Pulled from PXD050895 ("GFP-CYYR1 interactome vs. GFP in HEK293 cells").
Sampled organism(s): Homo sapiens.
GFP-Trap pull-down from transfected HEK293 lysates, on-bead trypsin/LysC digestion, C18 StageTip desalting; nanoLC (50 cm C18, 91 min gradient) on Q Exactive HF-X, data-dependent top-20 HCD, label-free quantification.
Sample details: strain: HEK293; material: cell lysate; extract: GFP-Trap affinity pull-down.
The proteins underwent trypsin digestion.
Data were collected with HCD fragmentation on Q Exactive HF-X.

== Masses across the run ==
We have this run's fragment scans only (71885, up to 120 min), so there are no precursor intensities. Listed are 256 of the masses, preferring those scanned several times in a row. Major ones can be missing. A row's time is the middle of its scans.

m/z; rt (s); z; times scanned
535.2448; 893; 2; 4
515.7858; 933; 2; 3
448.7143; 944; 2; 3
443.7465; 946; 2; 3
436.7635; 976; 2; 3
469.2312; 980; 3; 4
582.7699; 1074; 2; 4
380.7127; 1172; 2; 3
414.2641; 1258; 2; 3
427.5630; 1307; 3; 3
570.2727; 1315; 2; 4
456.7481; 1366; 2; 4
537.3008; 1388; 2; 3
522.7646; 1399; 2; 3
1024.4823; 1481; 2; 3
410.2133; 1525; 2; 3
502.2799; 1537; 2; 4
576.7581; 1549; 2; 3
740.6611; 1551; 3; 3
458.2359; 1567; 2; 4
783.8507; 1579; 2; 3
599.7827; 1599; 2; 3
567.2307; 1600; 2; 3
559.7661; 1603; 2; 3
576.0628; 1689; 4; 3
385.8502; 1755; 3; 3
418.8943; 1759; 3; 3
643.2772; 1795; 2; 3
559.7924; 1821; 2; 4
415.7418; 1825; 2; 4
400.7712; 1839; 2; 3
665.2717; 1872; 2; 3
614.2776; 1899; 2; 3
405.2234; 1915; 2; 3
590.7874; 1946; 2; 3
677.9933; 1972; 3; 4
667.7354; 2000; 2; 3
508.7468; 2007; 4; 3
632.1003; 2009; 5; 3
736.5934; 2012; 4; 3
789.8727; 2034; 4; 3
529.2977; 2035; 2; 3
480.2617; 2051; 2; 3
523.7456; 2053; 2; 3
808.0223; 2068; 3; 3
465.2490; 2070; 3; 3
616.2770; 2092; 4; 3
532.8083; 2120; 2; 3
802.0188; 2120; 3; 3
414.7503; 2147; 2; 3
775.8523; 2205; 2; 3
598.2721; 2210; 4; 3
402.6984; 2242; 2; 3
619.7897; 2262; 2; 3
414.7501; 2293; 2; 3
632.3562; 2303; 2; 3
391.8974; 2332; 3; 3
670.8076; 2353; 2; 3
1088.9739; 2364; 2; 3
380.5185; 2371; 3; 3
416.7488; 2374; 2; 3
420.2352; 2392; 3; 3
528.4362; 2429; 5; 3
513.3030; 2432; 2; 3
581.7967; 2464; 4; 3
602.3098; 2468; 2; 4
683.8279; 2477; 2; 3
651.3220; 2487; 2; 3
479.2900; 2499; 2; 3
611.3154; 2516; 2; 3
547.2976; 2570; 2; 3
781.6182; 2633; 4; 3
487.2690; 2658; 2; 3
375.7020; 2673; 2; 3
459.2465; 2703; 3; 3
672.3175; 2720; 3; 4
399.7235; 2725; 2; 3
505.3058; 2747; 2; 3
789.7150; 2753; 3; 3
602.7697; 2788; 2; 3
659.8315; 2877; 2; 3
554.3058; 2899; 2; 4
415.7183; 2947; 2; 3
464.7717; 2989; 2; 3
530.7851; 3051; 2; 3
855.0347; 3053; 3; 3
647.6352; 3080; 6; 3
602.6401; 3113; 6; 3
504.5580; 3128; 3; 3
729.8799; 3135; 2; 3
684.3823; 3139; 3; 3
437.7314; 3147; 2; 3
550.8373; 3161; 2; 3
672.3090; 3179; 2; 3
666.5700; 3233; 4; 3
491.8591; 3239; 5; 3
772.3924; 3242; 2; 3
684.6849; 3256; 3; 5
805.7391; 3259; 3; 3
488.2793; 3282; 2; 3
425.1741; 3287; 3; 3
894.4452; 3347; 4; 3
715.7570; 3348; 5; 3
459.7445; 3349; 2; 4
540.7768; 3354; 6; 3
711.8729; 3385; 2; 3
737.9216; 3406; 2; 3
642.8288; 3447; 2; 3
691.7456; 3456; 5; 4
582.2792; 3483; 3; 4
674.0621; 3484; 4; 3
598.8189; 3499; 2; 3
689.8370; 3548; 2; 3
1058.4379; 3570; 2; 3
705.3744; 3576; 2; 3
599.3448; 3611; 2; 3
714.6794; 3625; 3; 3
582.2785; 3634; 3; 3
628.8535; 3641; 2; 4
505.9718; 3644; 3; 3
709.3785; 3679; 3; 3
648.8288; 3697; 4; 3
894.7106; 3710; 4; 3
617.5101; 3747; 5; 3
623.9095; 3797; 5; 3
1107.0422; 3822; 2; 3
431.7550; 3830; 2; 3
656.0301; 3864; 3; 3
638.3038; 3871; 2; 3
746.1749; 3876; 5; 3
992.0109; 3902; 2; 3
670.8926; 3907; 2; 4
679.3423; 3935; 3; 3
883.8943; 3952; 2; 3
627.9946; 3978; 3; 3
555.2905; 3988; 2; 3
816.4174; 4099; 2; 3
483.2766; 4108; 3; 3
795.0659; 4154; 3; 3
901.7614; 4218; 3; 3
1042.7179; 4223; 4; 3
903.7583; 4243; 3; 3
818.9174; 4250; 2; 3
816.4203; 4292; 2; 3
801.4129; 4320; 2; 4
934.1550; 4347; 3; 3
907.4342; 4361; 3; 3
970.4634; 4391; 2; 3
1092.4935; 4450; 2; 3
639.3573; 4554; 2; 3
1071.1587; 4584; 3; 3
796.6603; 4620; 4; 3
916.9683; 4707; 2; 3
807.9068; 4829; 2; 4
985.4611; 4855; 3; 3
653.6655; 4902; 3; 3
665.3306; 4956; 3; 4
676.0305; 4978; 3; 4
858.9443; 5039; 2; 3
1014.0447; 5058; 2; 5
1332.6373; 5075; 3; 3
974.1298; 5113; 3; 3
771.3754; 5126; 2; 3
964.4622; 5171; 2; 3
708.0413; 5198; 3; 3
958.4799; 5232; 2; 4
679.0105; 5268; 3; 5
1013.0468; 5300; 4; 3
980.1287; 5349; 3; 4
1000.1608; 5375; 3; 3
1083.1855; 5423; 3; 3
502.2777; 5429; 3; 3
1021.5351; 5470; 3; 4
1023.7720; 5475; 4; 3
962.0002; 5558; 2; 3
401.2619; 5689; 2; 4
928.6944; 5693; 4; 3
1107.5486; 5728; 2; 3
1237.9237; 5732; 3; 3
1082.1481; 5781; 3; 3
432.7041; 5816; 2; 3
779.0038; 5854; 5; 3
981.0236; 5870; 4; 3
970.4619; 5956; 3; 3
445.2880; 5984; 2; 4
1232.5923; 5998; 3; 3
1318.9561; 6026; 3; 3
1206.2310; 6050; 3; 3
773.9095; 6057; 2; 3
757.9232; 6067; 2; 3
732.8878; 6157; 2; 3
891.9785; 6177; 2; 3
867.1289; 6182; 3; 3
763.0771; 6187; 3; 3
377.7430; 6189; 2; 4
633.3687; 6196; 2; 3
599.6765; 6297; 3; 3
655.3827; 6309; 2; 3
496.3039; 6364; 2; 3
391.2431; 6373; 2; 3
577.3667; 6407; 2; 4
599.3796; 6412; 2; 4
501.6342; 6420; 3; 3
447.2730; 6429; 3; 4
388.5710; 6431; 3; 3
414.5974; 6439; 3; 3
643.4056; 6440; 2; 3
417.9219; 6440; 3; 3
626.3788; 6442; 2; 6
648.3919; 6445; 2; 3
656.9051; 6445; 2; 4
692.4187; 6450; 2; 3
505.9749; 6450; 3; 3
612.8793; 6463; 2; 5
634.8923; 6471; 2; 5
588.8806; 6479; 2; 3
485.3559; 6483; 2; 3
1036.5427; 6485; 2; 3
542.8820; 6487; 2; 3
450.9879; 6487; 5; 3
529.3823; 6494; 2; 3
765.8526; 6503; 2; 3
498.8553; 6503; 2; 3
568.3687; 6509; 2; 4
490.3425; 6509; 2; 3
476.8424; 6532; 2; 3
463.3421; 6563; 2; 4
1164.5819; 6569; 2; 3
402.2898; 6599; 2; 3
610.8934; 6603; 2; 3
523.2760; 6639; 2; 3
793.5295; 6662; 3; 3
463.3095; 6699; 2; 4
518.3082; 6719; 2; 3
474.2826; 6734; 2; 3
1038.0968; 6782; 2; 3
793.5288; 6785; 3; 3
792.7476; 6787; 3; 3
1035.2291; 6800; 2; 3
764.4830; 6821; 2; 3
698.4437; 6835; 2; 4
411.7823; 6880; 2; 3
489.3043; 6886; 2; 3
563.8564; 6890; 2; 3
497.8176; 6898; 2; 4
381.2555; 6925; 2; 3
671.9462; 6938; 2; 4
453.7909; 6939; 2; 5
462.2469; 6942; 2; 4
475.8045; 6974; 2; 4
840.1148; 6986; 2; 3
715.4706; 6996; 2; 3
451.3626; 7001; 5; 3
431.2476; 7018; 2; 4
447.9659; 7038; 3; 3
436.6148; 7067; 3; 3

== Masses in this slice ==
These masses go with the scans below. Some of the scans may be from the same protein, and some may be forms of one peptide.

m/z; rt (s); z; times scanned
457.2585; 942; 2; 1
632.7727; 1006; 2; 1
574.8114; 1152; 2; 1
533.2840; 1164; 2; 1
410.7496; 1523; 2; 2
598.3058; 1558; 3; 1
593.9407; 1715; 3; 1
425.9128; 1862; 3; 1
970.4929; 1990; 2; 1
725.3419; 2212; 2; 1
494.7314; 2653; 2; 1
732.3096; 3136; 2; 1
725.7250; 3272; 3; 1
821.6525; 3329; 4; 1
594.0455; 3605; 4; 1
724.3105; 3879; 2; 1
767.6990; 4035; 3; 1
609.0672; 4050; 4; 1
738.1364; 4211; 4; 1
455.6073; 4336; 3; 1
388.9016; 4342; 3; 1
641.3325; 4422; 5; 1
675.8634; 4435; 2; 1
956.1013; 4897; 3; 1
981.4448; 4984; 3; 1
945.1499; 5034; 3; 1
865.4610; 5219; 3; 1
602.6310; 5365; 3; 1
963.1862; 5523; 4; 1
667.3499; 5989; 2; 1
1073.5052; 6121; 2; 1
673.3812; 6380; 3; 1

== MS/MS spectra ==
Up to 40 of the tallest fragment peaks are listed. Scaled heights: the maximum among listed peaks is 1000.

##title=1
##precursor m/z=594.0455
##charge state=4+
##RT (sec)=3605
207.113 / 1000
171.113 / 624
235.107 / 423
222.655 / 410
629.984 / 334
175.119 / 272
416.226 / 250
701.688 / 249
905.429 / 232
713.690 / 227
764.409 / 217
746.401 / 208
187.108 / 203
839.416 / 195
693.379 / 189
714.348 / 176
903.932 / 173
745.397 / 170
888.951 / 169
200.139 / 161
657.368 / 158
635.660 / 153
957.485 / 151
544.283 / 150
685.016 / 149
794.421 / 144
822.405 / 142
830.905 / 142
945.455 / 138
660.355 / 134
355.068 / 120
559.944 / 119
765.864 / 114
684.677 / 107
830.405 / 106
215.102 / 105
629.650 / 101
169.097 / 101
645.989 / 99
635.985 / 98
Top hit: YASFQVENDQERFLSDLRR
Certainty: good
Source protein: Protein transport protein Sec24C (SEC24C, P53992)
Interpreted peaks: 175.119 [y1]; 222.655 [y3^2]; 660.355 [y10^2]; 839.416 [y13^2]; 559.944 [y13^3]; 888.951 [y14^2]; 635.660 [y15^3]; 684.677 [y16^3]; 713.690 [y17^3]; 235.107 [b2]; 830.405 [y13-H2O^2]; 830.905 [y13-NH3^2]; 207.113 [a2]; 685.016 [y16^3+i]
Likely co-fragmented peptide: AVVPAKYLDEDTIYHLQPSGR (4+), giving 171.113 [b2]; 416.226 [y4]; 544.283 [y5]; 657.368 [y6]; 794.421 [y7]; 957.485 [y8]

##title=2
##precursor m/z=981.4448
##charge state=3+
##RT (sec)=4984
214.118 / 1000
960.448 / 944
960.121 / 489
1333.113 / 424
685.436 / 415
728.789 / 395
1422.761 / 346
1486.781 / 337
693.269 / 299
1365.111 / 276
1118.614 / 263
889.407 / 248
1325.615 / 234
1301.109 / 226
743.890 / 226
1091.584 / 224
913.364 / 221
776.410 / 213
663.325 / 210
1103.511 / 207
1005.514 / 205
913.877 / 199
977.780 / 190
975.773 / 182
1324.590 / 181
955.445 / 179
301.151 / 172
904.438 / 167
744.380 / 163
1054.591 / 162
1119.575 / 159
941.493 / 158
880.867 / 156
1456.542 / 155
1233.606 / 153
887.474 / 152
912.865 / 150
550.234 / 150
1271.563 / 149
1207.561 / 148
Top hit: (ac)-M(ox)ESEEEQHMTTLLCMGFSDPATIRK
Certainty: speculative
Other possibilities: (ac)-MESEEEQHM(ox)TTLLCMGFSDPATIRK, speculative
Too few site-determining ions to place the modification firmly.
Source protein: Ubiquitin carboxyl-terminal hydrolase 24 (USP24, Q9UPU5), if the peptide is right
Interpreted peaks, assuming the first: 685.436 [y6]; 1091.584 [y10]; 1325.615 [y12]; 663.325 [y12^2]; 776.410 [y14^2]; 975.773 [p-NH3^3]

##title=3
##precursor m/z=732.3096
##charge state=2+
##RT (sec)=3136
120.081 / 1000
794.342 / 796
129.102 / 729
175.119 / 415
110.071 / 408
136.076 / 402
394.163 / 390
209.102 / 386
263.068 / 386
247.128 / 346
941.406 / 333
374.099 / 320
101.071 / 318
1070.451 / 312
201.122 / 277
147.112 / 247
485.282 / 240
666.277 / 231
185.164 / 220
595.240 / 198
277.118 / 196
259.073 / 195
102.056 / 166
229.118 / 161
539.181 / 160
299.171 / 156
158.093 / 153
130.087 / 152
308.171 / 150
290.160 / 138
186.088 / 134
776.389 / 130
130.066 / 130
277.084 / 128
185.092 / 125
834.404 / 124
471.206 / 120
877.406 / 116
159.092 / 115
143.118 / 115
Top hit: HAVGDDAQFEM(ox)DI
Certainty: firm
Source protein: Eukaryotic translation initiation factor 4E-binding protein 2 (EIF4EBP2, Q13542)
Interpreted peaks: 247.128 [y2]; 394.163 [y3]; 209.102 [b2]; 308.171 [b3]; 595.240 [b6]; 666.277 [b7]; 794.342 [b8]; 941.406 [b9]; 471.206 [b9^2]; 1070.451 [b10]; 229.118 [y2-H2O]; 290.160 [b3-H2O]; 259.073 [internal EM(ox)-H2O]; 263.068 [internal M(ox)D]; 277.084 [internal EM(ox)]; 277.118 [internal FE]; 539.181 [internal FEM(ox)D]; 101.071 [Imm-Q]; 102.056 [Imm-E]; 110.071 [Imm-H]; 120.081 [Imm-F]

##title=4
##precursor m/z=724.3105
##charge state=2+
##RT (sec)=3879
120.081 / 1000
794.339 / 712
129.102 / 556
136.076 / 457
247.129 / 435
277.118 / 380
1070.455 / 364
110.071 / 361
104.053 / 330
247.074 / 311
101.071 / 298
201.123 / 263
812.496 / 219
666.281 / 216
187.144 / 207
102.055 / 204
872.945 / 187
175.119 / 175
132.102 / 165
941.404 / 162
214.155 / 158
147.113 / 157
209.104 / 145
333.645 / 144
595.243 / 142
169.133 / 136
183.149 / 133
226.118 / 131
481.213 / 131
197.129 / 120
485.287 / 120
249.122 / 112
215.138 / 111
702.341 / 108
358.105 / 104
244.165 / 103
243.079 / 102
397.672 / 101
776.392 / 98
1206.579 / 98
Relative to scan 3, the neutral mass is about 16.00 Da lighter. Shared peaks include that scan's b2, b6, b7, b8, b9, b10 and y2.
Top hit: HAVGDDAQFEMDI
Certainty: firm
Source protein: Eukaryotic translation initiation factor 4E-binding protein 2 (EIF4EBP2, Q13542)
Interpreted peaks: 132.102 [y1]; 247.129 [y2]; 209.104 [b2]; 595.243 [b6]; 666.281 [b7]; 333.645 [b7^2]; 794.339 [b8]; 397.672 [b8^2]; 941.404 [b9]; 1070.455 [b10]; 247.074 [internal MD]; 249.122 [internal FE-CO]; 277.118 [internal FE]; 101.071 [Imm-Q]; 102.055 [Imm-E]; 104.053 [Imm-M]; 110.071 [Imm-H]; 120.081 [Imm-F]

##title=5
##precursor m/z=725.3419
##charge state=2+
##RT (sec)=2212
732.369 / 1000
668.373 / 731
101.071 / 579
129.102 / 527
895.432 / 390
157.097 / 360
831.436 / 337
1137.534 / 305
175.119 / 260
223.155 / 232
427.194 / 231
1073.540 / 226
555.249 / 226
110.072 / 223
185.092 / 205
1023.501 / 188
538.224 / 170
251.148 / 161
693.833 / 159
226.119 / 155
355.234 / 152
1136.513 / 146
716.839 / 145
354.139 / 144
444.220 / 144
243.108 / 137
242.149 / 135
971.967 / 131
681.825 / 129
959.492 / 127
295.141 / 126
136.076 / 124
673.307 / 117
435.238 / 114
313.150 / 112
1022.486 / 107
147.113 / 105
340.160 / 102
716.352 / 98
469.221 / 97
Top hit: SPQNQYPAELM(ox)R
Certainty: firm
Source protein: DNA replication licensing factor MCM7 (MCM7, P33993)
Interpreted peaks: 175.119 [y1]; 435.238 [y3]; 732.369 [y6]; 895.432 [y7]; 1137.534 [y9]; 681.825 [y11^2]; 185.092 [b2]; 313.150 [b3]; 427.194 [b4]; 555.249 [b5]; 668.373 [y6-CH4SO]; 831.436 [y7-CH4SO]; 959.492 [y8-CH4SO]; 1073.540 [y9-CH4SO]; 673.307 [y11-NH3^2]; 295.141 [b3-H2O]; 538.224 [b5-NH3]; 157.097 [a2]; 226.119 [internal PQ]; 243.108 [internal QN]; 340.160 [internal PQN]; 101.071 [Imm-Q]; 136.076 [Imm-Y]

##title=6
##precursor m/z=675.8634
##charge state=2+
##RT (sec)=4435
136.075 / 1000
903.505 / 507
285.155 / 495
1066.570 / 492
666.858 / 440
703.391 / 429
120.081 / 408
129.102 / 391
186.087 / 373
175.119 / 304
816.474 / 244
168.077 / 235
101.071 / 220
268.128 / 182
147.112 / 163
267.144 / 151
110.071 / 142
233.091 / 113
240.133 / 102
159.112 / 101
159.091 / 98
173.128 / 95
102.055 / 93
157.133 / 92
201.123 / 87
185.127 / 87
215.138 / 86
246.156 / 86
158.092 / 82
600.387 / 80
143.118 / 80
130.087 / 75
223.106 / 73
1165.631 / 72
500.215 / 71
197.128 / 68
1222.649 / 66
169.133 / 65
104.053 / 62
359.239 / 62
Top hit: QGVYSICLQLAR
Certainty: firm
Source protein: Ubiquitin carboxyl-terminal hydrolase 24 (USP24, Q9UPU5)
Interpreted peaks: 175.119 [y1]; 246.156 [y2]; 359.239 [y3]; 600.387 [y5]; 703.391 [y6]; 816.474 [y7]; 903.505 [y8]; 1066.570 [y9]; 1165.631 [y10]; 1222.649 [y11]; 186.087 [b2]; 285.155 [b3]; 168.077 [b2-H2O]; 267.144 [b3-H2O]; 268.128 [b3-NH3]; 101.071 [a1]; 158.092 [a2]; 666.858 [p-H2O^2]; 157.133 [internal LA-CO]; 173.128 [internal SI-CO]; 185.127 [internal LA]; 201.123 [internal SI]; 136.075 [Imm-Y]

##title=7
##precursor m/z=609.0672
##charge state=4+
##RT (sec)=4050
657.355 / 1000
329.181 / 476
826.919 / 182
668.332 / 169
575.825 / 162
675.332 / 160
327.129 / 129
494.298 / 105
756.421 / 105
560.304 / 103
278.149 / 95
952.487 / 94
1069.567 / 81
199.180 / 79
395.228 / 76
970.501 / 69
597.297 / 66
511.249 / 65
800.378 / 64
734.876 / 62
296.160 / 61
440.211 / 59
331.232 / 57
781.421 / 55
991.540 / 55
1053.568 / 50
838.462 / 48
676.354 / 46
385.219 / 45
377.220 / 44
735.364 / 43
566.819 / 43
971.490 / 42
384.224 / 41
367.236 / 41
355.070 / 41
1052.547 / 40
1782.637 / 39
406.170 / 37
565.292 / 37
Top hit: RLDPDAIPSPIQVIEDDRNNR
Certainty: good
Source protein: Protein transport protein Sec24C (SEC24C, P53992)
Interpreted peaks: 734.876 [y12^2]; 826.919 [y14^2]; 385.219 [b3]; 597.297 [b5]; 668.332 [b6]; 781.421 [b7]

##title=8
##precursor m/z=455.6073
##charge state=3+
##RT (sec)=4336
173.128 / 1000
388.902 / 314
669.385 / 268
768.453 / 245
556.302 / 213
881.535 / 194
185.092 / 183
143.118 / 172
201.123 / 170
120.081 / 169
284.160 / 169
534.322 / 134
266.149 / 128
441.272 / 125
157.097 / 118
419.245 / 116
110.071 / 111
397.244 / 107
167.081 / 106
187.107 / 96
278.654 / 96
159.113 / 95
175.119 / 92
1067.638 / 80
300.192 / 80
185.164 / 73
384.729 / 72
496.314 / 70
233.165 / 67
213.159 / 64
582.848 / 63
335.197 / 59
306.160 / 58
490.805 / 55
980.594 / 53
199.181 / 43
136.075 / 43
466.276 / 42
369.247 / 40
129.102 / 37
Top hit: SLPSVLVIHLMR
Certainty: firm
Source protein: Ubiquitin carboxyl-terminal hydrolase 24 (USP24, Q9UPU5)
Interpreted peaks: 175.119 [y1]; 306.160 [y2]; 419.245 [y3]; 556.302 [y4]; 278.654 [y4^2]; 669.385 [y5]; 335.197 [y5^2]; 768.453 [y6]; 384.729 [y6^2]; 881.535 [y7]; 441.272 [y7^2]; 490.805 [y8^2]; 1067.638 [y9]; 534.322 [y9^2]; 582.848 [y10^2]; 388.902 [y10^3]; 201.123 [b2]; 173.128 [a2]; 157.097 [internal PS-CO]; 159.113 [internal SV-CO]; 167.081 [internal PS-H2O]; 185.092 [internal PS]; 185.164 [internal VL-CO]; 187.107 [internal SV]; 213.159 [internal VL]; 266.149 [internal PSV-H2O]; 284.160 [internal PSV]; 300.192 [internal SVL]; 397.244 [internal LPSV]; 496.314 [internal PSVLV]; 110.071 [Imm-H]

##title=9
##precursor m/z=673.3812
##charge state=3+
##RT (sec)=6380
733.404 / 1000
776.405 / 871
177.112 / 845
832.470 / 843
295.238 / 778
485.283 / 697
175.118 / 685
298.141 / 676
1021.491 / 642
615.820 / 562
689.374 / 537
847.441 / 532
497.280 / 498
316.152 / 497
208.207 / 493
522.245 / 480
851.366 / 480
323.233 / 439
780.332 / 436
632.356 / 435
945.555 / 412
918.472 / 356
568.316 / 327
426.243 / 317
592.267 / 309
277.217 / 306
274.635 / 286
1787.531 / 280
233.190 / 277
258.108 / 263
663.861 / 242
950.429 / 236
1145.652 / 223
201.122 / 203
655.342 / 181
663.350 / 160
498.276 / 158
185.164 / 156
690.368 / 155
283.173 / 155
Top hit: DSLIAGEALSLLVTCLQLR selected as M+3
Certainty: good
Source protein: Ubiquitin carboxyl-terminal hydrolase 24 (USP24, Q9UPU5)
Interpreted peaks: 175.118 [y1]; 632.356 [y5]; 733.404 [y6]; 832.470 [y7]; 945.555 [y8]; 316.152 [b3]; 298.141 [b3-H2O]; 258.108 [internal AGE]

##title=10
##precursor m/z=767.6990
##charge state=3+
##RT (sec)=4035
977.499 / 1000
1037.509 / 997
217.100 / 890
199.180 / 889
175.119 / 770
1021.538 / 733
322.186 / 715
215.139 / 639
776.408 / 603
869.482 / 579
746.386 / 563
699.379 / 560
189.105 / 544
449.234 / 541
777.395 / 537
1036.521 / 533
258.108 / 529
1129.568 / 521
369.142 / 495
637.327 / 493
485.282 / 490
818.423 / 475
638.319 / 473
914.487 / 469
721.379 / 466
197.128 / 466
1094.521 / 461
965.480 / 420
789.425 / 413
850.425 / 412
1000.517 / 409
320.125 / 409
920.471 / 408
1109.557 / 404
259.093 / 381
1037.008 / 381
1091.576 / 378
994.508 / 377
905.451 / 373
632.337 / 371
Top hit: ICEEQEQALQEMGLHLSQSK
Certainty: good
Source protein: RUN and FYVE domain-containing protein 1 (RUFY1, Q96T51)
Interpreted peaks: 449.234 [y4]; 699.379 [y6]; 869.482 [y8]; 1000.517 [y9]; 1129.568 [y10]; 721.379 [y13^2]; 217.100 [b2]; 776.408 [y14-H2O^2]; 905.451 [y16-NH3^2]; 189.105 [a2]

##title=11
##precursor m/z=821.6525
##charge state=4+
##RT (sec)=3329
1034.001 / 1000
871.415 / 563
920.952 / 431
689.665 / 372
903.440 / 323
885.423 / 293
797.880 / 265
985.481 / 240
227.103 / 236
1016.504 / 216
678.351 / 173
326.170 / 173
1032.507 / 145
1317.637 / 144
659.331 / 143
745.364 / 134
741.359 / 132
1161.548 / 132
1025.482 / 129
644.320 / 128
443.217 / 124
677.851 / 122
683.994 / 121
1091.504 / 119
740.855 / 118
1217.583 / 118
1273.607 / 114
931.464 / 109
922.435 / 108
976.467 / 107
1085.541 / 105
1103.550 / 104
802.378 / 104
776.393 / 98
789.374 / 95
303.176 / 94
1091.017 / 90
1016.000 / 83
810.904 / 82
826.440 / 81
Top hit: ATDKDITGTLSNPEVFNYGVETHEAYKQR
Certainty: firm
Source protein: Ribosyldihydronicotinamide dehydrogenase [quinone] (NQO2, P16083)
Interpreted peaks: 303.176 [y2]; 931.464 [y7]; 1032.507 [y8]; 1161.548 [y9]; 1317.637 [y11]; 659.331 [y11^2]; 740.855 [y12^2]; 797.880 [y13^2]; 871.415 [y14^2]; 920.952 [y15^2]; 985.481 [y16^2]; 1034.001 [y17^2]; 689.665 [y17^3]; 1091.017 [y18^2]; 644.320 [b6]; 745.364 [b7]; 802.378 [b8]; 903.440 [b9]; 1016.504 [b10]; 1103.550 [b11]; 1217.583 [b12]; 776.393 [y6-H2O]; 789.374 [y13-NH3^2]; 976.467 [y16-H2O^2]; 1025.482 [y17-NH3^2]; 885.423 [b9-H2O]; 443.217 [b9-H2O^2]; 1085.541 [b11-H2O]; 227.103 [internal PE]; 326.170 [internal PEV]; 741.359 [y12^2+i]

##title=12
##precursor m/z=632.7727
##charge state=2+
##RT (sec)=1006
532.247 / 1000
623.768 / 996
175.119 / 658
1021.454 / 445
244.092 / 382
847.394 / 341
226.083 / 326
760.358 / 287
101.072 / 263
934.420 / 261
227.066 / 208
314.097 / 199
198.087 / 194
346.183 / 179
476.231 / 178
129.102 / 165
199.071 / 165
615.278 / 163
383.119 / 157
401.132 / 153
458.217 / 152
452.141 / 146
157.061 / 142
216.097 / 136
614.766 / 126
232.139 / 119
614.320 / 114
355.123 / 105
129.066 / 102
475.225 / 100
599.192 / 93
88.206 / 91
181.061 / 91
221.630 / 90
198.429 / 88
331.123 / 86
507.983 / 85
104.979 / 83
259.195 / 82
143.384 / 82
Top hit: QDSSSEVGENGR
Certainty: firm
Source protein: Ubiquitin carboxyl-terminal hydrolase 24 (USP24, Q9UPU5)
Interpreted peaks: 175.119 [y1]; 232.139 [y2]; 346.183 [y3]; 475.225 [y4]; 532.247 [y5]; 760.358 [y7]; 847.394 [y8]; 934.420 [y9]; 1021.454 [y10]; 244.092 [b2]; 331.123 [b3]; 226.083 [b2-H2O]; 227.066 [b2-NH3]; 314.097 [b3-NH3]; 401.132 [b4-NH3]; 101.072 [a1]; 216.097 [a2]; 623.768 [p-H2O^2]

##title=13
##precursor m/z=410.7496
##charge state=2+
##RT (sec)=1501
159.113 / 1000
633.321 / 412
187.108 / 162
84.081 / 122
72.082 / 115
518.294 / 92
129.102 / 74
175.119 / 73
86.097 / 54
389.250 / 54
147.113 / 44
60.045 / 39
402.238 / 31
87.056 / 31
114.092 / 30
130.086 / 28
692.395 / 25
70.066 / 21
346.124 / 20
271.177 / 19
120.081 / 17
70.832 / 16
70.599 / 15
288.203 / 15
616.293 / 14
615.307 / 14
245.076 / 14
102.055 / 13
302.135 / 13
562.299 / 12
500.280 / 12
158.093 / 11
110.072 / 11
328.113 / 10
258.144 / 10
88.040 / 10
Top hit: KGLFVEK
Certainty: good
Source protein: Ubiquitin carboxyl-terminal hydrolase 24 (USP24, Q9UPU5)
Interpreted peaks: 147.113 [y1]; 692.395 [y6]; 129.102 [y1-H2O]; 130.086 [y1-NH3]; 258.144 [y2-H2O]; 402.238 [p-NH3^2]; 72.082 [Imm-V]; 84.081 [Imm-K-NH3]; 86.097 [Imm-L/I]; 102.055 [Imm-E]; 120.081 [Imm-F]
Likely co-fragmented peptide: SVDETLR (2+), giving 175.119 [y1]; 187.108 [b2]; 288.203 [y2]; 302.135 [b3]; 389.250 [y3]; 518.294 [y4]; 633.321 [y5]

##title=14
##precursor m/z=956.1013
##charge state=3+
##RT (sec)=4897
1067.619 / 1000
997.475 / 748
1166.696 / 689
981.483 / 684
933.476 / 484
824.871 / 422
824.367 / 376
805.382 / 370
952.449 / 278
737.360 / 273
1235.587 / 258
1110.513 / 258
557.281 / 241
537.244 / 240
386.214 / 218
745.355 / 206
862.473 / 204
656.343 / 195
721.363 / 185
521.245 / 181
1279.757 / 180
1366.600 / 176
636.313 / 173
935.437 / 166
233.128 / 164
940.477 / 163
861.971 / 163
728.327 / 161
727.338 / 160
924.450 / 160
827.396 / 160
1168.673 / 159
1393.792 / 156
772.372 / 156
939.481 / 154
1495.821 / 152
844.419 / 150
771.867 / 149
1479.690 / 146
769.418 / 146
Top hit: YDEQIRFPWMLNM(ox)EPYTVSGM(ox)AR
Certainty: good
Source protein: Ubiquitin carboxyl-terminal hydrolase 24 (USP24, Q9UPU5)
Interpreted peaks: 537.244 [y5]; 636.313 [y6]; 737.360 [y7]; 997.475 [y9]; 805.382 [b6]; 952.449 [b7]; 1235.587 [b9]; 1479.690 [b11]; 933.476 [y9-CH4SO]; 924.450 [a7]
Likely co-fragmented peptide: TSPMTNLVLPSAVLTPNR (2+), giving 386.214 [y3]; 745.355 [b7]; 844.419 [b8]; 1067.619 [y10]

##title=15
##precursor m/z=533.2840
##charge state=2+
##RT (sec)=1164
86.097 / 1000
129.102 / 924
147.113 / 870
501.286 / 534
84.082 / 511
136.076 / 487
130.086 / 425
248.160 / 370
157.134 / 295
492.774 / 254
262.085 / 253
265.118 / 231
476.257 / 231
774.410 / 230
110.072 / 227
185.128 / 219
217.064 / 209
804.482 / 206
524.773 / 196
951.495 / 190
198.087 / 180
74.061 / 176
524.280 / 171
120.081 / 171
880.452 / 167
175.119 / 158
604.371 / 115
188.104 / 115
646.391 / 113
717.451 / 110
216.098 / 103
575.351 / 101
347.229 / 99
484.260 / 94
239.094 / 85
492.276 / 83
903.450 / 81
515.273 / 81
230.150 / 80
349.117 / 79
Top hit: M(ox)NSLKEVTK
Certainty: firm
Source protein: Ubiquitin carboxyl-terminal hydrolase 24 (USP24, Q9UPU5)
Interpreted peaks: 147.113 [y1]; 248.160 [y2]; 347.229 [y3]; 604.371 [y5]; 717.451 [y6]; 804.482 [y7]; 262.085 [b2]; 349.117 [b3]; 129.102 [y1-H2O]; 130.086 [y1-NH3]; 230.150 [y2-H2O]; 198.087 [b2-CH4SO]; 501.286 [p-CH4SO^2]; 524.280 [p-H2O^2]; 524.773 [p-NH3^2]; 74.061 [Imm-T]; 84.082 [Imm-K-NH3]; 86.097 [Imm-L/I]

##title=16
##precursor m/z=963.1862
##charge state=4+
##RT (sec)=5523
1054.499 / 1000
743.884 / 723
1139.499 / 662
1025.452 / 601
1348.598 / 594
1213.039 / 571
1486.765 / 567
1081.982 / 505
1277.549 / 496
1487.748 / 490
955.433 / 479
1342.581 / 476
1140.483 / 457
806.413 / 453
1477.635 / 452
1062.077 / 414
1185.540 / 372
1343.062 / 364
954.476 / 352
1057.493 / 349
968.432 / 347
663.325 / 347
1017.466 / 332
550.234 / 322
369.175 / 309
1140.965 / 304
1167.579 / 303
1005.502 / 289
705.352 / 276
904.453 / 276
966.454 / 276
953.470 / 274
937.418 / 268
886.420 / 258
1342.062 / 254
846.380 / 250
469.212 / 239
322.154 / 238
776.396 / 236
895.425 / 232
Top hit: WYKFNDTVIEEFDLNDETLEYECFGGEYRPK
Certainty: firm
Source protein: Ubiquitin carboxyl-terminal hydrolase 24 (USP24, Q9UPU5)
Interpreted peaks: 806.413 [y7]; 953.470 [y8]; 1185.540 [y10]; 1348.598 [y11]; 1477.635 [y12]; 846.380 [y14^2]; 968.432 [y16^2]; 1025.452 [y17^2]; 1081.982 [y18^2]; 1139.499 [y19^2]; 1213.039 [y20^2]; 1277.549 [y21^2]; 1342.062 [y22^2]; 955.433 [b7]; 1054.499 [b8]; 1167.579 [b9]; 937.418 [b7-H2O]; 469.212 [b7-H2O^2]; 322.154 [a2]

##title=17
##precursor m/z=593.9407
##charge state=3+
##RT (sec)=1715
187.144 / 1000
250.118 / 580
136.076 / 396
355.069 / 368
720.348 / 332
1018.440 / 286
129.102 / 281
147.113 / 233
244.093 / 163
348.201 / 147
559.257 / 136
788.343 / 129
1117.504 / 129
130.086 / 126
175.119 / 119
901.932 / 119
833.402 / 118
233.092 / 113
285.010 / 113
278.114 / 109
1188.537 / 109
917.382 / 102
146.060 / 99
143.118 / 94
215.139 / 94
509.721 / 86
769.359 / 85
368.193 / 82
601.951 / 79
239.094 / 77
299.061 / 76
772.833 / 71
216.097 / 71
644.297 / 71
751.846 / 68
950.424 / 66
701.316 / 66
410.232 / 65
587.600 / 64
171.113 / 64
Top hit: RRPGLDFDDDGEGNSK selected as M+2
Certainty: tentative
Source protein: Aryl hydrocarbon receptor nuclear translocator (ARNT, P27540), if the peptide is right
Interpreted peaks: 147.113 [y1]; 348.201 [b6^2]; 772.833 [b14^2]; 129.102 [y1-H2O]; 130.086 [y1-NH3]; 587.600 [p-NH3^3]

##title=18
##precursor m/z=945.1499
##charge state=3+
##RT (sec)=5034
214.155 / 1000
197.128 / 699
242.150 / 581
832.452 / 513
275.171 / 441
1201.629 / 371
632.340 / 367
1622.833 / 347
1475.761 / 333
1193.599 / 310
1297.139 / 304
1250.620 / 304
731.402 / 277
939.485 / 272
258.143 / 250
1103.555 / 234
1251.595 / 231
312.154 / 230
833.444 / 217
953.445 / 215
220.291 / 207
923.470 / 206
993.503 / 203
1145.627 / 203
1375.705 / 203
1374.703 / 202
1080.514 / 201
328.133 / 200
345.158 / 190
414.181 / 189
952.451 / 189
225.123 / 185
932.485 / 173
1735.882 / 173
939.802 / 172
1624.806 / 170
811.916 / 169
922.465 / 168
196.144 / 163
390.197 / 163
Top hit: QLCSPVDNIQIFTNDSLLTVNKDQK
Certainty: firm
Source protein: Ubiquitin carboxyl-terminal hydrolase 24 (USP24, Q9UPU5)
Interpreted peaks: 275.171 [y2]; 390.197 [y3]; 632.340 [y5]; 731.402 [y6]; 832.452 [y7]; 1374.703 [y12]; 1475.761 [y13]; 1622.833 [y14]; 811.916 [y14^2]; 932.485 [y16^2]; 1103.555 [y19^2]; 1201.629 [y21^2]; 242.150 [b2]; 345.158 [b3]; 258.143 [y2-NH3]; 225.123 [b2-NH3]; 328.133 [b3-NH3]; 414.181 [b4-H2O]; 952.451 [b9-H2O]; 953.445 [b9-NH3]; 1080.514 [b10-H2O]; 1193.599 [b11-H2O]; 214.155 [a2]; 939.485 [p-NH3^3]; 197.128 [internal PV]; 312.154 [internal PVD]; 1375.705 [y12+i]

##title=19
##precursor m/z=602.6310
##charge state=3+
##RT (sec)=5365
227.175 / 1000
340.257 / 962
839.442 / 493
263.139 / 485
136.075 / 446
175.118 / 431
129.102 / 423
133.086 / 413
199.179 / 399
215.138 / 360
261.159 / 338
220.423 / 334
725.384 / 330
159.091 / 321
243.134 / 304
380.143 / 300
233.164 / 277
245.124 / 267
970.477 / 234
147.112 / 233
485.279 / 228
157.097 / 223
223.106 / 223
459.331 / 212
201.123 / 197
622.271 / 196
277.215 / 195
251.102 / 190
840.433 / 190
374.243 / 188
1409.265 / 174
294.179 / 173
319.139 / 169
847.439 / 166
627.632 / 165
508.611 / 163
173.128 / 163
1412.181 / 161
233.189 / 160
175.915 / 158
Top hit: LESYEITMNGFNLFK
Certainty: firm
Source protein: Ubiquitin carboxyl-terminal hydrolase 24 (USP24, Q9UPU5)
Interpreted peaks: 147.112 [y1]; 294.179 [y2]; 261.159 [y4^2]; 725.384 [y6]; 839.442 [y7]; 970.477 [y8]; 243.134 [b2]; 622.271 [b5]; 129.102 [y1-H2O]; 215.138 [a2]; 319.139 [internal NGF]; 380.143 [internal ESY]; 136.075 [Imm-Y]

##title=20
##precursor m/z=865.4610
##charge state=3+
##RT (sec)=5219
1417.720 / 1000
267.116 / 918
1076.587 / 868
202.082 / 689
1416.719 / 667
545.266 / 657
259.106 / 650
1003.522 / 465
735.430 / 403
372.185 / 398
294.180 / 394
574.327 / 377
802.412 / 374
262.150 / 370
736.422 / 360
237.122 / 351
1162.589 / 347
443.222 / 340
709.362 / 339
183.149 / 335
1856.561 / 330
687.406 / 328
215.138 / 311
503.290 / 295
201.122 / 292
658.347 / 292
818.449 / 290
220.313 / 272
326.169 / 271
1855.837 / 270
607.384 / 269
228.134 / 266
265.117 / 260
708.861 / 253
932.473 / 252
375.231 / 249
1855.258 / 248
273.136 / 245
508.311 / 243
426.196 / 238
Top hit: NSGLAPPVTIVQPSASAGQMLAQISR selected as M+1
Certainty: fair
Other possibilities: NSGLAPPVTIVQ(deam)PSASAGQMLAQISR, speculative
The 1 Da shift has two readings: isotope or deamidation.
Source protein: Aryl hydrocarbon receptor nuclear translocator (ARNT, P27540)
Interpreted peaks, assuming the first: 262.150 [y2]; 375.231 [y3]; 503.290 [y4]; 574.327 [y5]; 687.406 [y6]; 818.449 [y7]; 1003.522 [y9]; 1416.719 [y14]; 708.861 [y14^2]; 202.082 [b2]; 259.106 [b3]; 372.185 [b4]; 443.222 [b5]; 426.196 [b5-NH3]; 294.180 [internal PPV]; 508.311 [internal PPVTI]; 709.362 [y14^2+i]; 1417.720 [y14+i]

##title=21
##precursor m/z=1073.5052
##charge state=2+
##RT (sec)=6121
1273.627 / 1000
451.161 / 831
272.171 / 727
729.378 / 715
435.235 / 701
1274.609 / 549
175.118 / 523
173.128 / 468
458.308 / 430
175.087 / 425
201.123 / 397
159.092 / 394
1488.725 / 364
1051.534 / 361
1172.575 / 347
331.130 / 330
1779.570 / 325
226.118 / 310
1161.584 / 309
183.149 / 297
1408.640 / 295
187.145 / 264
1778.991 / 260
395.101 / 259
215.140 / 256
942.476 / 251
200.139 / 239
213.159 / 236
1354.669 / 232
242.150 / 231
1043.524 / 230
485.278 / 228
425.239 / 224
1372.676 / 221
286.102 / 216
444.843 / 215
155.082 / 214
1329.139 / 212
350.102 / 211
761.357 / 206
Top hit: (pyro)-QLVTSM(ox)DVTETNVFFYPR
Certainty: good
Source protein: Protein transport protein Sec24C (SEC24C, P53992)
Interpreted peaks: 175.118 [y1]; 272.171 [y2]; 435.235 [y3]; 729.378 [y5]; 942.476 [y7]; 1043.524 [y8]; 1172.575 [y9]; 1273.627 [y10]; 1372.676 [y11]; 425.239 [b4]; 1354.669 [y11-H2O]; 350.102 [internal SM(ox)D]

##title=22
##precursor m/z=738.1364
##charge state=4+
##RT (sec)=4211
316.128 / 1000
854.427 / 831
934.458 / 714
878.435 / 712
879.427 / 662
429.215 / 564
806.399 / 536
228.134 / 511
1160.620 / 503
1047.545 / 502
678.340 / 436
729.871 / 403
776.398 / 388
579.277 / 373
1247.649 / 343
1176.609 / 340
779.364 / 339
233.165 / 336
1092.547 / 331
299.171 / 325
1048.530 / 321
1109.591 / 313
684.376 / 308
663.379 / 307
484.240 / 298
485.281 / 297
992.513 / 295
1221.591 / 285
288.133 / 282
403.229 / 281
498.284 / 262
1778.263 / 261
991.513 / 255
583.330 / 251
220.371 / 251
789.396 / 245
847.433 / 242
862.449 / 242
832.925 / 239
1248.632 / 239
Top hit: KFIADCYTRLEAASSALGGPTLTHAVTR
Certainty: tentative
Source protein: Ubiquitin carboxyl-terminal hydrolase 24 (USP24, Q9UPU5), if the peptide is right
Interpreted peaks: 583.330 [y5]; 684.376 [y6]; 498.284 [y9^2]; 854.427 [y25^3]
Likely co-fragmented peptide: LGEHNIDVLEGNEQFINAAK (3+), giving 403.229 [y4]; 663.379 [y6]; 779.364 [b7]; 878.435 [b8]; 991.513 [b9]

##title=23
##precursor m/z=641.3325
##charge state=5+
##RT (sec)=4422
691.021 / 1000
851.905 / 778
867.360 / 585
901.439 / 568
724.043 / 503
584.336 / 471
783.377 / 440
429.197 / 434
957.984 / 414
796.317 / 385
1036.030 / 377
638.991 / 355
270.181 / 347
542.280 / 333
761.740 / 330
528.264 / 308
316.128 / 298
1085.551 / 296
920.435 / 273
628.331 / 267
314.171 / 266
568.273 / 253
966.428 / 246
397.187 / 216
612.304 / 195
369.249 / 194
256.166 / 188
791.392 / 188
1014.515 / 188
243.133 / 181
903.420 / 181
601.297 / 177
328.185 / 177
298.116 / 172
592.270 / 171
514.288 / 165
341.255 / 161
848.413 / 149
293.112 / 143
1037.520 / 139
Top hit: VALTENYELVGVIVHSGQAHAGHYYSFIK
Certainty: good
Source protein: Ubiquitin carboxyl-terminal hydrolase 24 (USP24, Q9UPU5)
Interpreted peaks: 1085.551 [y9]; 783.377 [y14^2]; 851.905 [y15^2]; 568.273 [y15^3]; 901.439 [y16^2]; 601.297 [y16^3]; 957.984 [y17^2]; 638.991 [y17^3]; 1036.030 [y19^2]; 691.021 [y19^3]; 724.043 [y20^3]; 761.740 [y21^3]; 514.288 [b5]; 628.331 [b6]; 791.392 [b7]; 920.435 [b8]; 243.133 [internal EL]; 256.166 [internal VGV]; 270.181 [internal LVG]; 293.112 [internal YE]; 369.249 [internal LVGV]

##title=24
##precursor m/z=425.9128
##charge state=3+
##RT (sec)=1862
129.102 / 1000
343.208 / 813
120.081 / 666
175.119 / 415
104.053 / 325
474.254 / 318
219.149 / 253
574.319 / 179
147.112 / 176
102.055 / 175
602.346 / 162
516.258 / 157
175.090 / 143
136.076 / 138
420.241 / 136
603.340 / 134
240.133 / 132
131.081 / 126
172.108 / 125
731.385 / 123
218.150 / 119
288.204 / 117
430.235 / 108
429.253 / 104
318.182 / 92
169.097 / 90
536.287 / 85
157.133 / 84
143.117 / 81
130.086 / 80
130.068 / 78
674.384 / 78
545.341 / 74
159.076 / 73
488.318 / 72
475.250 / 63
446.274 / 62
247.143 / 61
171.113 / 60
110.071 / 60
Top hit: KGLFVEKMPAR
Certainty: firm
Source protein: Ubiquitin carboxyl-terminal hydrolase 24 (USP24, Q9UPU5)
Interpreted peaks: 175.119 [y1]; 343.208 [y3]; 172.108 [y3^2]; 474.254 [y4]; 602.346 [y5]; 731.385 [y6]; 574.319 [y10^2]; 446.274 [b4]; 545.341 [b5]; 674.384 [b6]; 169.097 [b2-NH3]; 429.253 [b4-NH3]; 420.241 [p-NH3^3]; 143.117 [internal GL-CO]; 171.113 [internal GL]; 219.149 [internal FV-CO]; 247.143 [internal FV]; 318.182 [internal GLF]; 102.055 [Imm-E]; 104.053 [Imm-M]; 120.081 [Imm-F]

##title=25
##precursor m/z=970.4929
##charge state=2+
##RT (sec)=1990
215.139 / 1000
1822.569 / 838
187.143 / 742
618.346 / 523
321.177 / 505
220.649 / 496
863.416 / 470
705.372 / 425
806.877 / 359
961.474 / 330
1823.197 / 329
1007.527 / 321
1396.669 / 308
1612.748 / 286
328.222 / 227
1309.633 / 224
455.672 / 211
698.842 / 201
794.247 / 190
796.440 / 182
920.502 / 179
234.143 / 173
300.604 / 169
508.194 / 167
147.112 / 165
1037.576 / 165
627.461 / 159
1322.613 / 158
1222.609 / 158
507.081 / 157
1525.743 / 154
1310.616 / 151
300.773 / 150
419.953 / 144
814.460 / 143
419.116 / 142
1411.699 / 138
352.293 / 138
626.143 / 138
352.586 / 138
Top hit: TLLSESSSQSSKSPSLSSK
Certainty: firm
Source protein: Ubiquitin carboxyl-terminal hydrolase 24 (USP24, Q9UPU5)
Interpreted peaks: 147.112 [y1]; 234.143 [y2]; 321.177 [y3]; 618.346 [y6]; 705.372 [y7]; 920.502 [y9]; 1007.527 [y10]; 1222.609 [y12]; 1309.633 [y13]; 1396.669 [y14]; 698.842 [y14^2]; 1525.743 [y15]; 1612.748 [y16]; 806.877 [y16^2]; 863.416 [y17^2]; 215.139 [b2]; 328.222 [b3]; 1322.613 [b13]; 187.143 [a2]; 961.474 [p-H2O^2]

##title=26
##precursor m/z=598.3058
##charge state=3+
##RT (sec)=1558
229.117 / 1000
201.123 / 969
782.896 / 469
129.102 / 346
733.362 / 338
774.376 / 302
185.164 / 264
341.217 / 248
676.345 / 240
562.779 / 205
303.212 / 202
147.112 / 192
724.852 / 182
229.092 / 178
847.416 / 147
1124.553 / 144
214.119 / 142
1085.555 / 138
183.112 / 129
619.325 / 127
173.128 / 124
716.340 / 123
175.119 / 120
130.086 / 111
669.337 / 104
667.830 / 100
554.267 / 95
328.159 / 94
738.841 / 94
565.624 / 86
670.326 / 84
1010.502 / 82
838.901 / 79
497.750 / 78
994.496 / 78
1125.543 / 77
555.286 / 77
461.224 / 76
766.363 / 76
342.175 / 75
Top hit: VEVNNLNNLNNHDRK
Certainty: firm
Source protein: Eukaryotic translation initiation factor 4E-binding protein 2 (EIF4EBP2, Q13542)
Interpreted peaks: 147.112 [y1]; 303.212 [y2]; 669.337 [y5]; 1010.502 [y8]; 562.779 [y9^2]; 619.325 [y10^2]; 676.345 [y11^2]; 733.362 [y12^2]; 782.896 [y13^2]; 847.416 [y14^2]; 229.117 [b2]; 1124.553 [b10]; 129.102 [y1-H2O]; 130.086 [y1-NH3]; 554.267 [y9-NH3^2]; 667.830 [y11-NH3^2]; 724.852 [y12-NH3^2]; 774.376 [y13-NH3^2]; 838.901 [y14-NH3^2]; 766.363 [b7-NH3]; 201.123 [a2]; 214.119 [internal VN]; 229.092 [internal NN]; 328.159 [internal VNN]; 342.175 [internal NNL]

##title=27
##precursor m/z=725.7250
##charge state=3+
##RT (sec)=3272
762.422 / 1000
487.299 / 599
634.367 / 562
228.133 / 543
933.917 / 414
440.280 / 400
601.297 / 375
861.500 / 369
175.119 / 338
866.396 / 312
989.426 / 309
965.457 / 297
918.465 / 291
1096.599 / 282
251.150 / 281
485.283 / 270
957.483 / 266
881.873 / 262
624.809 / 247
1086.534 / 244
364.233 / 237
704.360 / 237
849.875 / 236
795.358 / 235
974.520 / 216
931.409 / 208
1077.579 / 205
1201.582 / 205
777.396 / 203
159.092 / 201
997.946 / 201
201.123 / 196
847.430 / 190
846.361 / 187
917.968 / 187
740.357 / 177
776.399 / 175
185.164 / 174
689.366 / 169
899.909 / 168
Top hit: VQLKQEDGSLCLVQFPSRK
Certainty: good
Source protein: Signal recognition particle 19 kDa protein (SRP19, P09132)
Interpreted peaks: 487.299 [y4]; 634.367 [y5]; 762.422 [y6]; 861.500 [y7]; 1077.579 [y9]; 917.968 [y16^2]; 974.520 [y17^2]; 228.133 [b2]; 1201.582 [b11]; 601.297 [b11^2]; 918.465 [y16^2+i]

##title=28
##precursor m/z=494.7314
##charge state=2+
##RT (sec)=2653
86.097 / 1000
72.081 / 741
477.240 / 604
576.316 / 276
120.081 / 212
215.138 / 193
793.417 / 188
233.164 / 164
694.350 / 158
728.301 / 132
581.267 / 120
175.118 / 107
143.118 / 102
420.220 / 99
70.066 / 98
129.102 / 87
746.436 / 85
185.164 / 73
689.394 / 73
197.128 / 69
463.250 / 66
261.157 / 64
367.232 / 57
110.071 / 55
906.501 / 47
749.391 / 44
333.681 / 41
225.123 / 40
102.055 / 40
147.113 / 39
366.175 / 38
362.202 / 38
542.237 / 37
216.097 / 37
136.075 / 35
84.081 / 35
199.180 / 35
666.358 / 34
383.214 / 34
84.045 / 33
Top hit: FIADCYTR
Certainty: good
Source protein: Ubiquitin carboxyl-terminal hydrolase 24 (USP24, Q9UPU5)
Interpreted peaks: 175.118 [y1]; 542.237 [y4]; 728.301 [y6]; 261.157 [b2]; 233.164 [a2]; 86.097 [Imm-L/I]; 120.081 [Imm-F]; 136.075 [Imm-Y]
Likely co-fragmented peptide: SQIHDIVLVGGSTR (3+), giving 216.097 [b2]; 420.220 [y4]; 477.240 [y5]; 581.267 [b5]; 689.394 [y7]; 694.350 [b6]; 793.417 [b7]; 906.501 [b8]

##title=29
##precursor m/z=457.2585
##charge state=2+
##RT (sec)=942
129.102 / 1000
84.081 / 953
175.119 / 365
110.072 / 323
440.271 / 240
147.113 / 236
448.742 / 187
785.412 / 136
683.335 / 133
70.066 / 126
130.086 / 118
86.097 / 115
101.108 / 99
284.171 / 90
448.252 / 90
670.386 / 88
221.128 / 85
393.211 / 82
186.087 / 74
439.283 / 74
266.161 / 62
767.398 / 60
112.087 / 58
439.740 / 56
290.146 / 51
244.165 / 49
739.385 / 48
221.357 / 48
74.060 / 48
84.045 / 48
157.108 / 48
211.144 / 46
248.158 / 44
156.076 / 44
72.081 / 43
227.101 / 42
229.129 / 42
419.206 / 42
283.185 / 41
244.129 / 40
Top hit: KDSVSLHK
Certainty: firm
Source protein: Ubiquitin carboxyl-terminal hydrolase 24 (USP24, Q9UPU5)
Interpreted peaks: 147.113 [y1]; 284.171 [y2]; 670.386 [y6]; 785.412 [y7]; 393.211 [y7^2]; 244.129 [b2]; 767.398 [b7]; 129.102 [y1-H2O]; 130.086 [y1-NH3]; 266.161 [y2-H2O]; 227.101 [b2-NH3]; 101.108 [a1]; 448.252 [p-H2O^2]; 448.742 [p-NH3^2]; 72.081 [Imm-V]; 84.081 [Imm-K-NH3]; 86.097 [Imm-L/I]; 110.072 [Imm-H]

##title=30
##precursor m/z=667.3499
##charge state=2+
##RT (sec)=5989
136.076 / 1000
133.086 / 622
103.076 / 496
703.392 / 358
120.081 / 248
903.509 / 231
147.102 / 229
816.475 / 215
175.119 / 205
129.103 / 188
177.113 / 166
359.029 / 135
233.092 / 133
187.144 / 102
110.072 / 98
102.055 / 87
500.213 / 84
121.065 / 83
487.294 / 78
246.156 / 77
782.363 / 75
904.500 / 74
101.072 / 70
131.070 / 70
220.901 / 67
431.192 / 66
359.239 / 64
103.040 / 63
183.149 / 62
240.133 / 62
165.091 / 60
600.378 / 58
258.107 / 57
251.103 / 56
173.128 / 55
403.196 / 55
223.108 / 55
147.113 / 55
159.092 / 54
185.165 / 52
Relative to scan 6, this peptide measures about 17.03 Da lighter. The peaks in common include that scan's y1, y2, y3, y5, y6, y7 and y8.
Top hit: (pyro)-QGVYSICLQLAR
Certainty: firm
Source protein: Ubiquitin carboxyl-terminal hydrolase 24 (USP24, Q9UPU5)
Interpreted peaks: 175.119 [y1]; 246.156 [y2]; 359.239 [y3]; 487.294 [y4]; 600.378 [y5]; 703.392 [y6]; 816.475 [y7]; 903.509 [y8]; 431.192 [b4]; 251.103 [b3-NH3]; 500.213 [b5-H2O]; 240.133 [a3]; 403.196 [a4]; 101.072 [Imm-Q]; 136.076 [Imm-Y]

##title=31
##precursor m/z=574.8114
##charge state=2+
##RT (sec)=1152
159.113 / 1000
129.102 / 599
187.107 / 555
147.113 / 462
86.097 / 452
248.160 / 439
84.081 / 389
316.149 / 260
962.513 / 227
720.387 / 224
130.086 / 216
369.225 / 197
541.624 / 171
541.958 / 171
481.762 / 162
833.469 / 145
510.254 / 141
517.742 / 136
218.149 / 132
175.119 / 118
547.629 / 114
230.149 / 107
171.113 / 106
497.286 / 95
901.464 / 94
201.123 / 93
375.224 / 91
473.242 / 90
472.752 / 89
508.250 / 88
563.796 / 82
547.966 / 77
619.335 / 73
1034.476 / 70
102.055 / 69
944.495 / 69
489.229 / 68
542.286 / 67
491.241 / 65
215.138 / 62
Top hit: SVEITKQDTK
Certainty: firm
Source protein: RUN and FYVE domain-containing protein 1 (RUFY1, Q96T51)
Interpreted peaks: 147.113 [y1]; 248.160 [y2]; 491.241 [y4]; 619.335 [y5]; 720.387 [y6]; 833.469 [y7]; 962.513 [y8]; 481.762 [y8^2]; 187.107 [b2]; 316.149 [b3]; 901.464 [b8]; 129.102 [y1-H2O]; 130.086 [y1-NH3]; 230.149 [y2-H2O]; 944.495 [y8-H2O]; 472.752 [y8-H2O^2]; 159.113 [a2]; 215.138 [internal IT]; 84.081 [Imm-K-NH3]; 86.097 [Imm-L/I]; 102.055 [Imm-E]

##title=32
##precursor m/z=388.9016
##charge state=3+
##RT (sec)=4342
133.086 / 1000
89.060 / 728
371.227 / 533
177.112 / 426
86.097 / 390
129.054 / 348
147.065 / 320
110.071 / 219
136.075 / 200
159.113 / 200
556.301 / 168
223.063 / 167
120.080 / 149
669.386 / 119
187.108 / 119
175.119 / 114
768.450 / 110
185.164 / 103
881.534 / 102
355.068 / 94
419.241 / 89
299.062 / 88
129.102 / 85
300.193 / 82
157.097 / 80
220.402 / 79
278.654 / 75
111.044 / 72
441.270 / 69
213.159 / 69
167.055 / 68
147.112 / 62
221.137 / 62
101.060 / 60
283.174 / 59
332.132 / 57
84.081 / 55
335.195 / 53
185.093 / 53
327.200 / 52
Against scan 8, this peptide measures about 200.12 Da lighter. Recurring here: scan 8's y3, y4, y4^2, y5, y5^2, y6, y7 and y7^2.
Top hit: PSVLVIHLMR
Certainty: firm
Source protein: Ubiquitin carboxyl-terminal hydrolase 24 (USP24, Q9UPU5)
Interpreted peaks: 175.119 [y1]; 419.241 [y3]; 556.301 [y4]; 278.654 [y4^2]; 669.386 [y5]; 335.195 [y5^2]; 768.450 [y6]; 881.534 [y7]; 441.270 [y7^2]; 185.093 [b2]; 157.097 [a2]; 300.193 [internal SVL]; 86.097 [Imm-L/I]; 110.071 [Imm-H]

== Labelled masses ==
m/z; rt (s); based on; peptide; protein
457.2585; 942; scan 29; KDSVSLHK; USP24
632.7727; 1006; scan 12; QDSSSEVGENGR; USP24
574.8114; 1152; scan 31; SVEITKQDTK; RUFY1
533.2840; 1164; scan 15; M(ox)NSLKEVTK; USP24
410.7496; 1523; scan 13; KGLFVEK; USP24
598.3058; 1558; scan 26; VEVNNLNNLNNHDRK; EIF4EBP2
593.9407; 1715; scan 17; RRPGLDFDDDGEGNSK selected as M+2 (uncertain); ARNT, if the peptide is right
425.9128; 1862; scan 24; KGLFVEKMPAR; USP24
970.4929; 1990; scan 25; TLLSESSSQSSKSPSLSSK; USP24
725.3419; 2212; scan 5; SPQNQYPAELM(ox)R; MCM7
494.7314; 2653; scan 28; FIADCYTR; USP24
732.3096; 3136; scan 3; HAVGDDAQFEM(ox)DI; EIF4EBP2
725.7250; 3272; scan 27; VQLKQEDGSLCLVQFPSRK; SRP19
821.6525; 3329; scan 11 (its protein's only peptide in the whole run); ATDKDITGTLSNPEVFNYGVETHEAYKQR; NQO2 (rests on one peptide)
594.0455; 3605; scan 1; YASFQVENDQERFLSDLRR; SEC24C
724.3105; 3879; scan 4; HAVGDDAQFEMDI; EIF4EBP2
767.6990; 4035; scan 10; ICEEQEQALQEMGLHLSQSK; RUFY1
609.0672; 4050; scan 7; RLDPDAIPSPIQVIEDDRNNR; SEC24C
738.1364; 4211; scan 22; KFIADCYTRLEAASSALGGPTLTHAVTR (uncertain); USP24, if the peptide is right
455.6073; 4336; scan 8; SLPSVLVIHLMR; USP24
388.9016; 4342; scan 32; PSVLVIHLMR; USP24
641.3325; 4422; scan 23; VALTENYELVGVIVHSGQAHAGHYYSFIK; USP24
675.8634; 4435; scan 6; QGVYSICLQLAR; USP24
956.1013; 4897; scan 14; YDEQIRFPWMLNM(ox)EPYTVSGM(ox)AR; USP24
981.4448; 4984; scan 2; (ac)-M(ox)ESEEEQHMTTLLCMGFSDPATIRK (only a guess); USP24, if the peptide is right
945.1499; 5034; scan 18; QLCSPVDNIQIFTNDSLLTVNKDQK; USP24
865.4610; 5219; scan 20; NSGLAPPVTIVQPSASAGQMLAQISR selected as M+1 (uncertain); ARNT
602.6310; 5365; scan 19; LESYEITMNGFNLFK; USP24
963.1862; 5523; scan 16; WYKFNDTVIEEFDLNDETLEYECFGGEYRPK; USP24
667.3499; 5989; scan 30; (pyro)-QGVYSICLQLAR; USP24
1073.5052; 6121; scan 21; (pyro)-QLVTSM(ox)DVTETNVFFYPR; SEC24C
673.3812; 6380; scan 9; DSLIAGEALSLLVTCLQLR selected as M+3; USP24

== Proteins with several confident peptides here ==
- Scans 1, 7 and 21: 3 peptides of Protein transport protein Sec24C (SEC24C, P53992). These scans cover residues 320-340, 723-741 and 933-950 of its 1094 residues.
- Scans 3, 4 and 26: 2 peptides of Eukaryotic translation initiation factor 4E-binding protein 2 (EIF4EBP2, Q13542). These scans cover residues 93-120 of its 120 residues.
- Scans 6, 8, 9, 12, 13, 14, 15, 16, 18, 19, 23, 24, 25, 28, 29, 30 and 32: 16 peptides of Ubiquitin carboxyl-terminal hydrolase 24 (USP24, Q9UPU5). These scans cover residues 404-412, 779-793, 860-867, 869-876, 993-1017, 1129-1147, 1233-1244, 1403-1421, 1876-1887, 1900-1934, 1948-1976, 1986-2016 and 2105-2115 of its 2620 residues. Scans 2 and 22 may belong here too.
- Scans 10 and 31: 2 peptides of RUN and FYVE domain-containing protein 1 (RUFY1, Q96T51). These scans cover residues 374-383 and 602-621 of its 708 residues.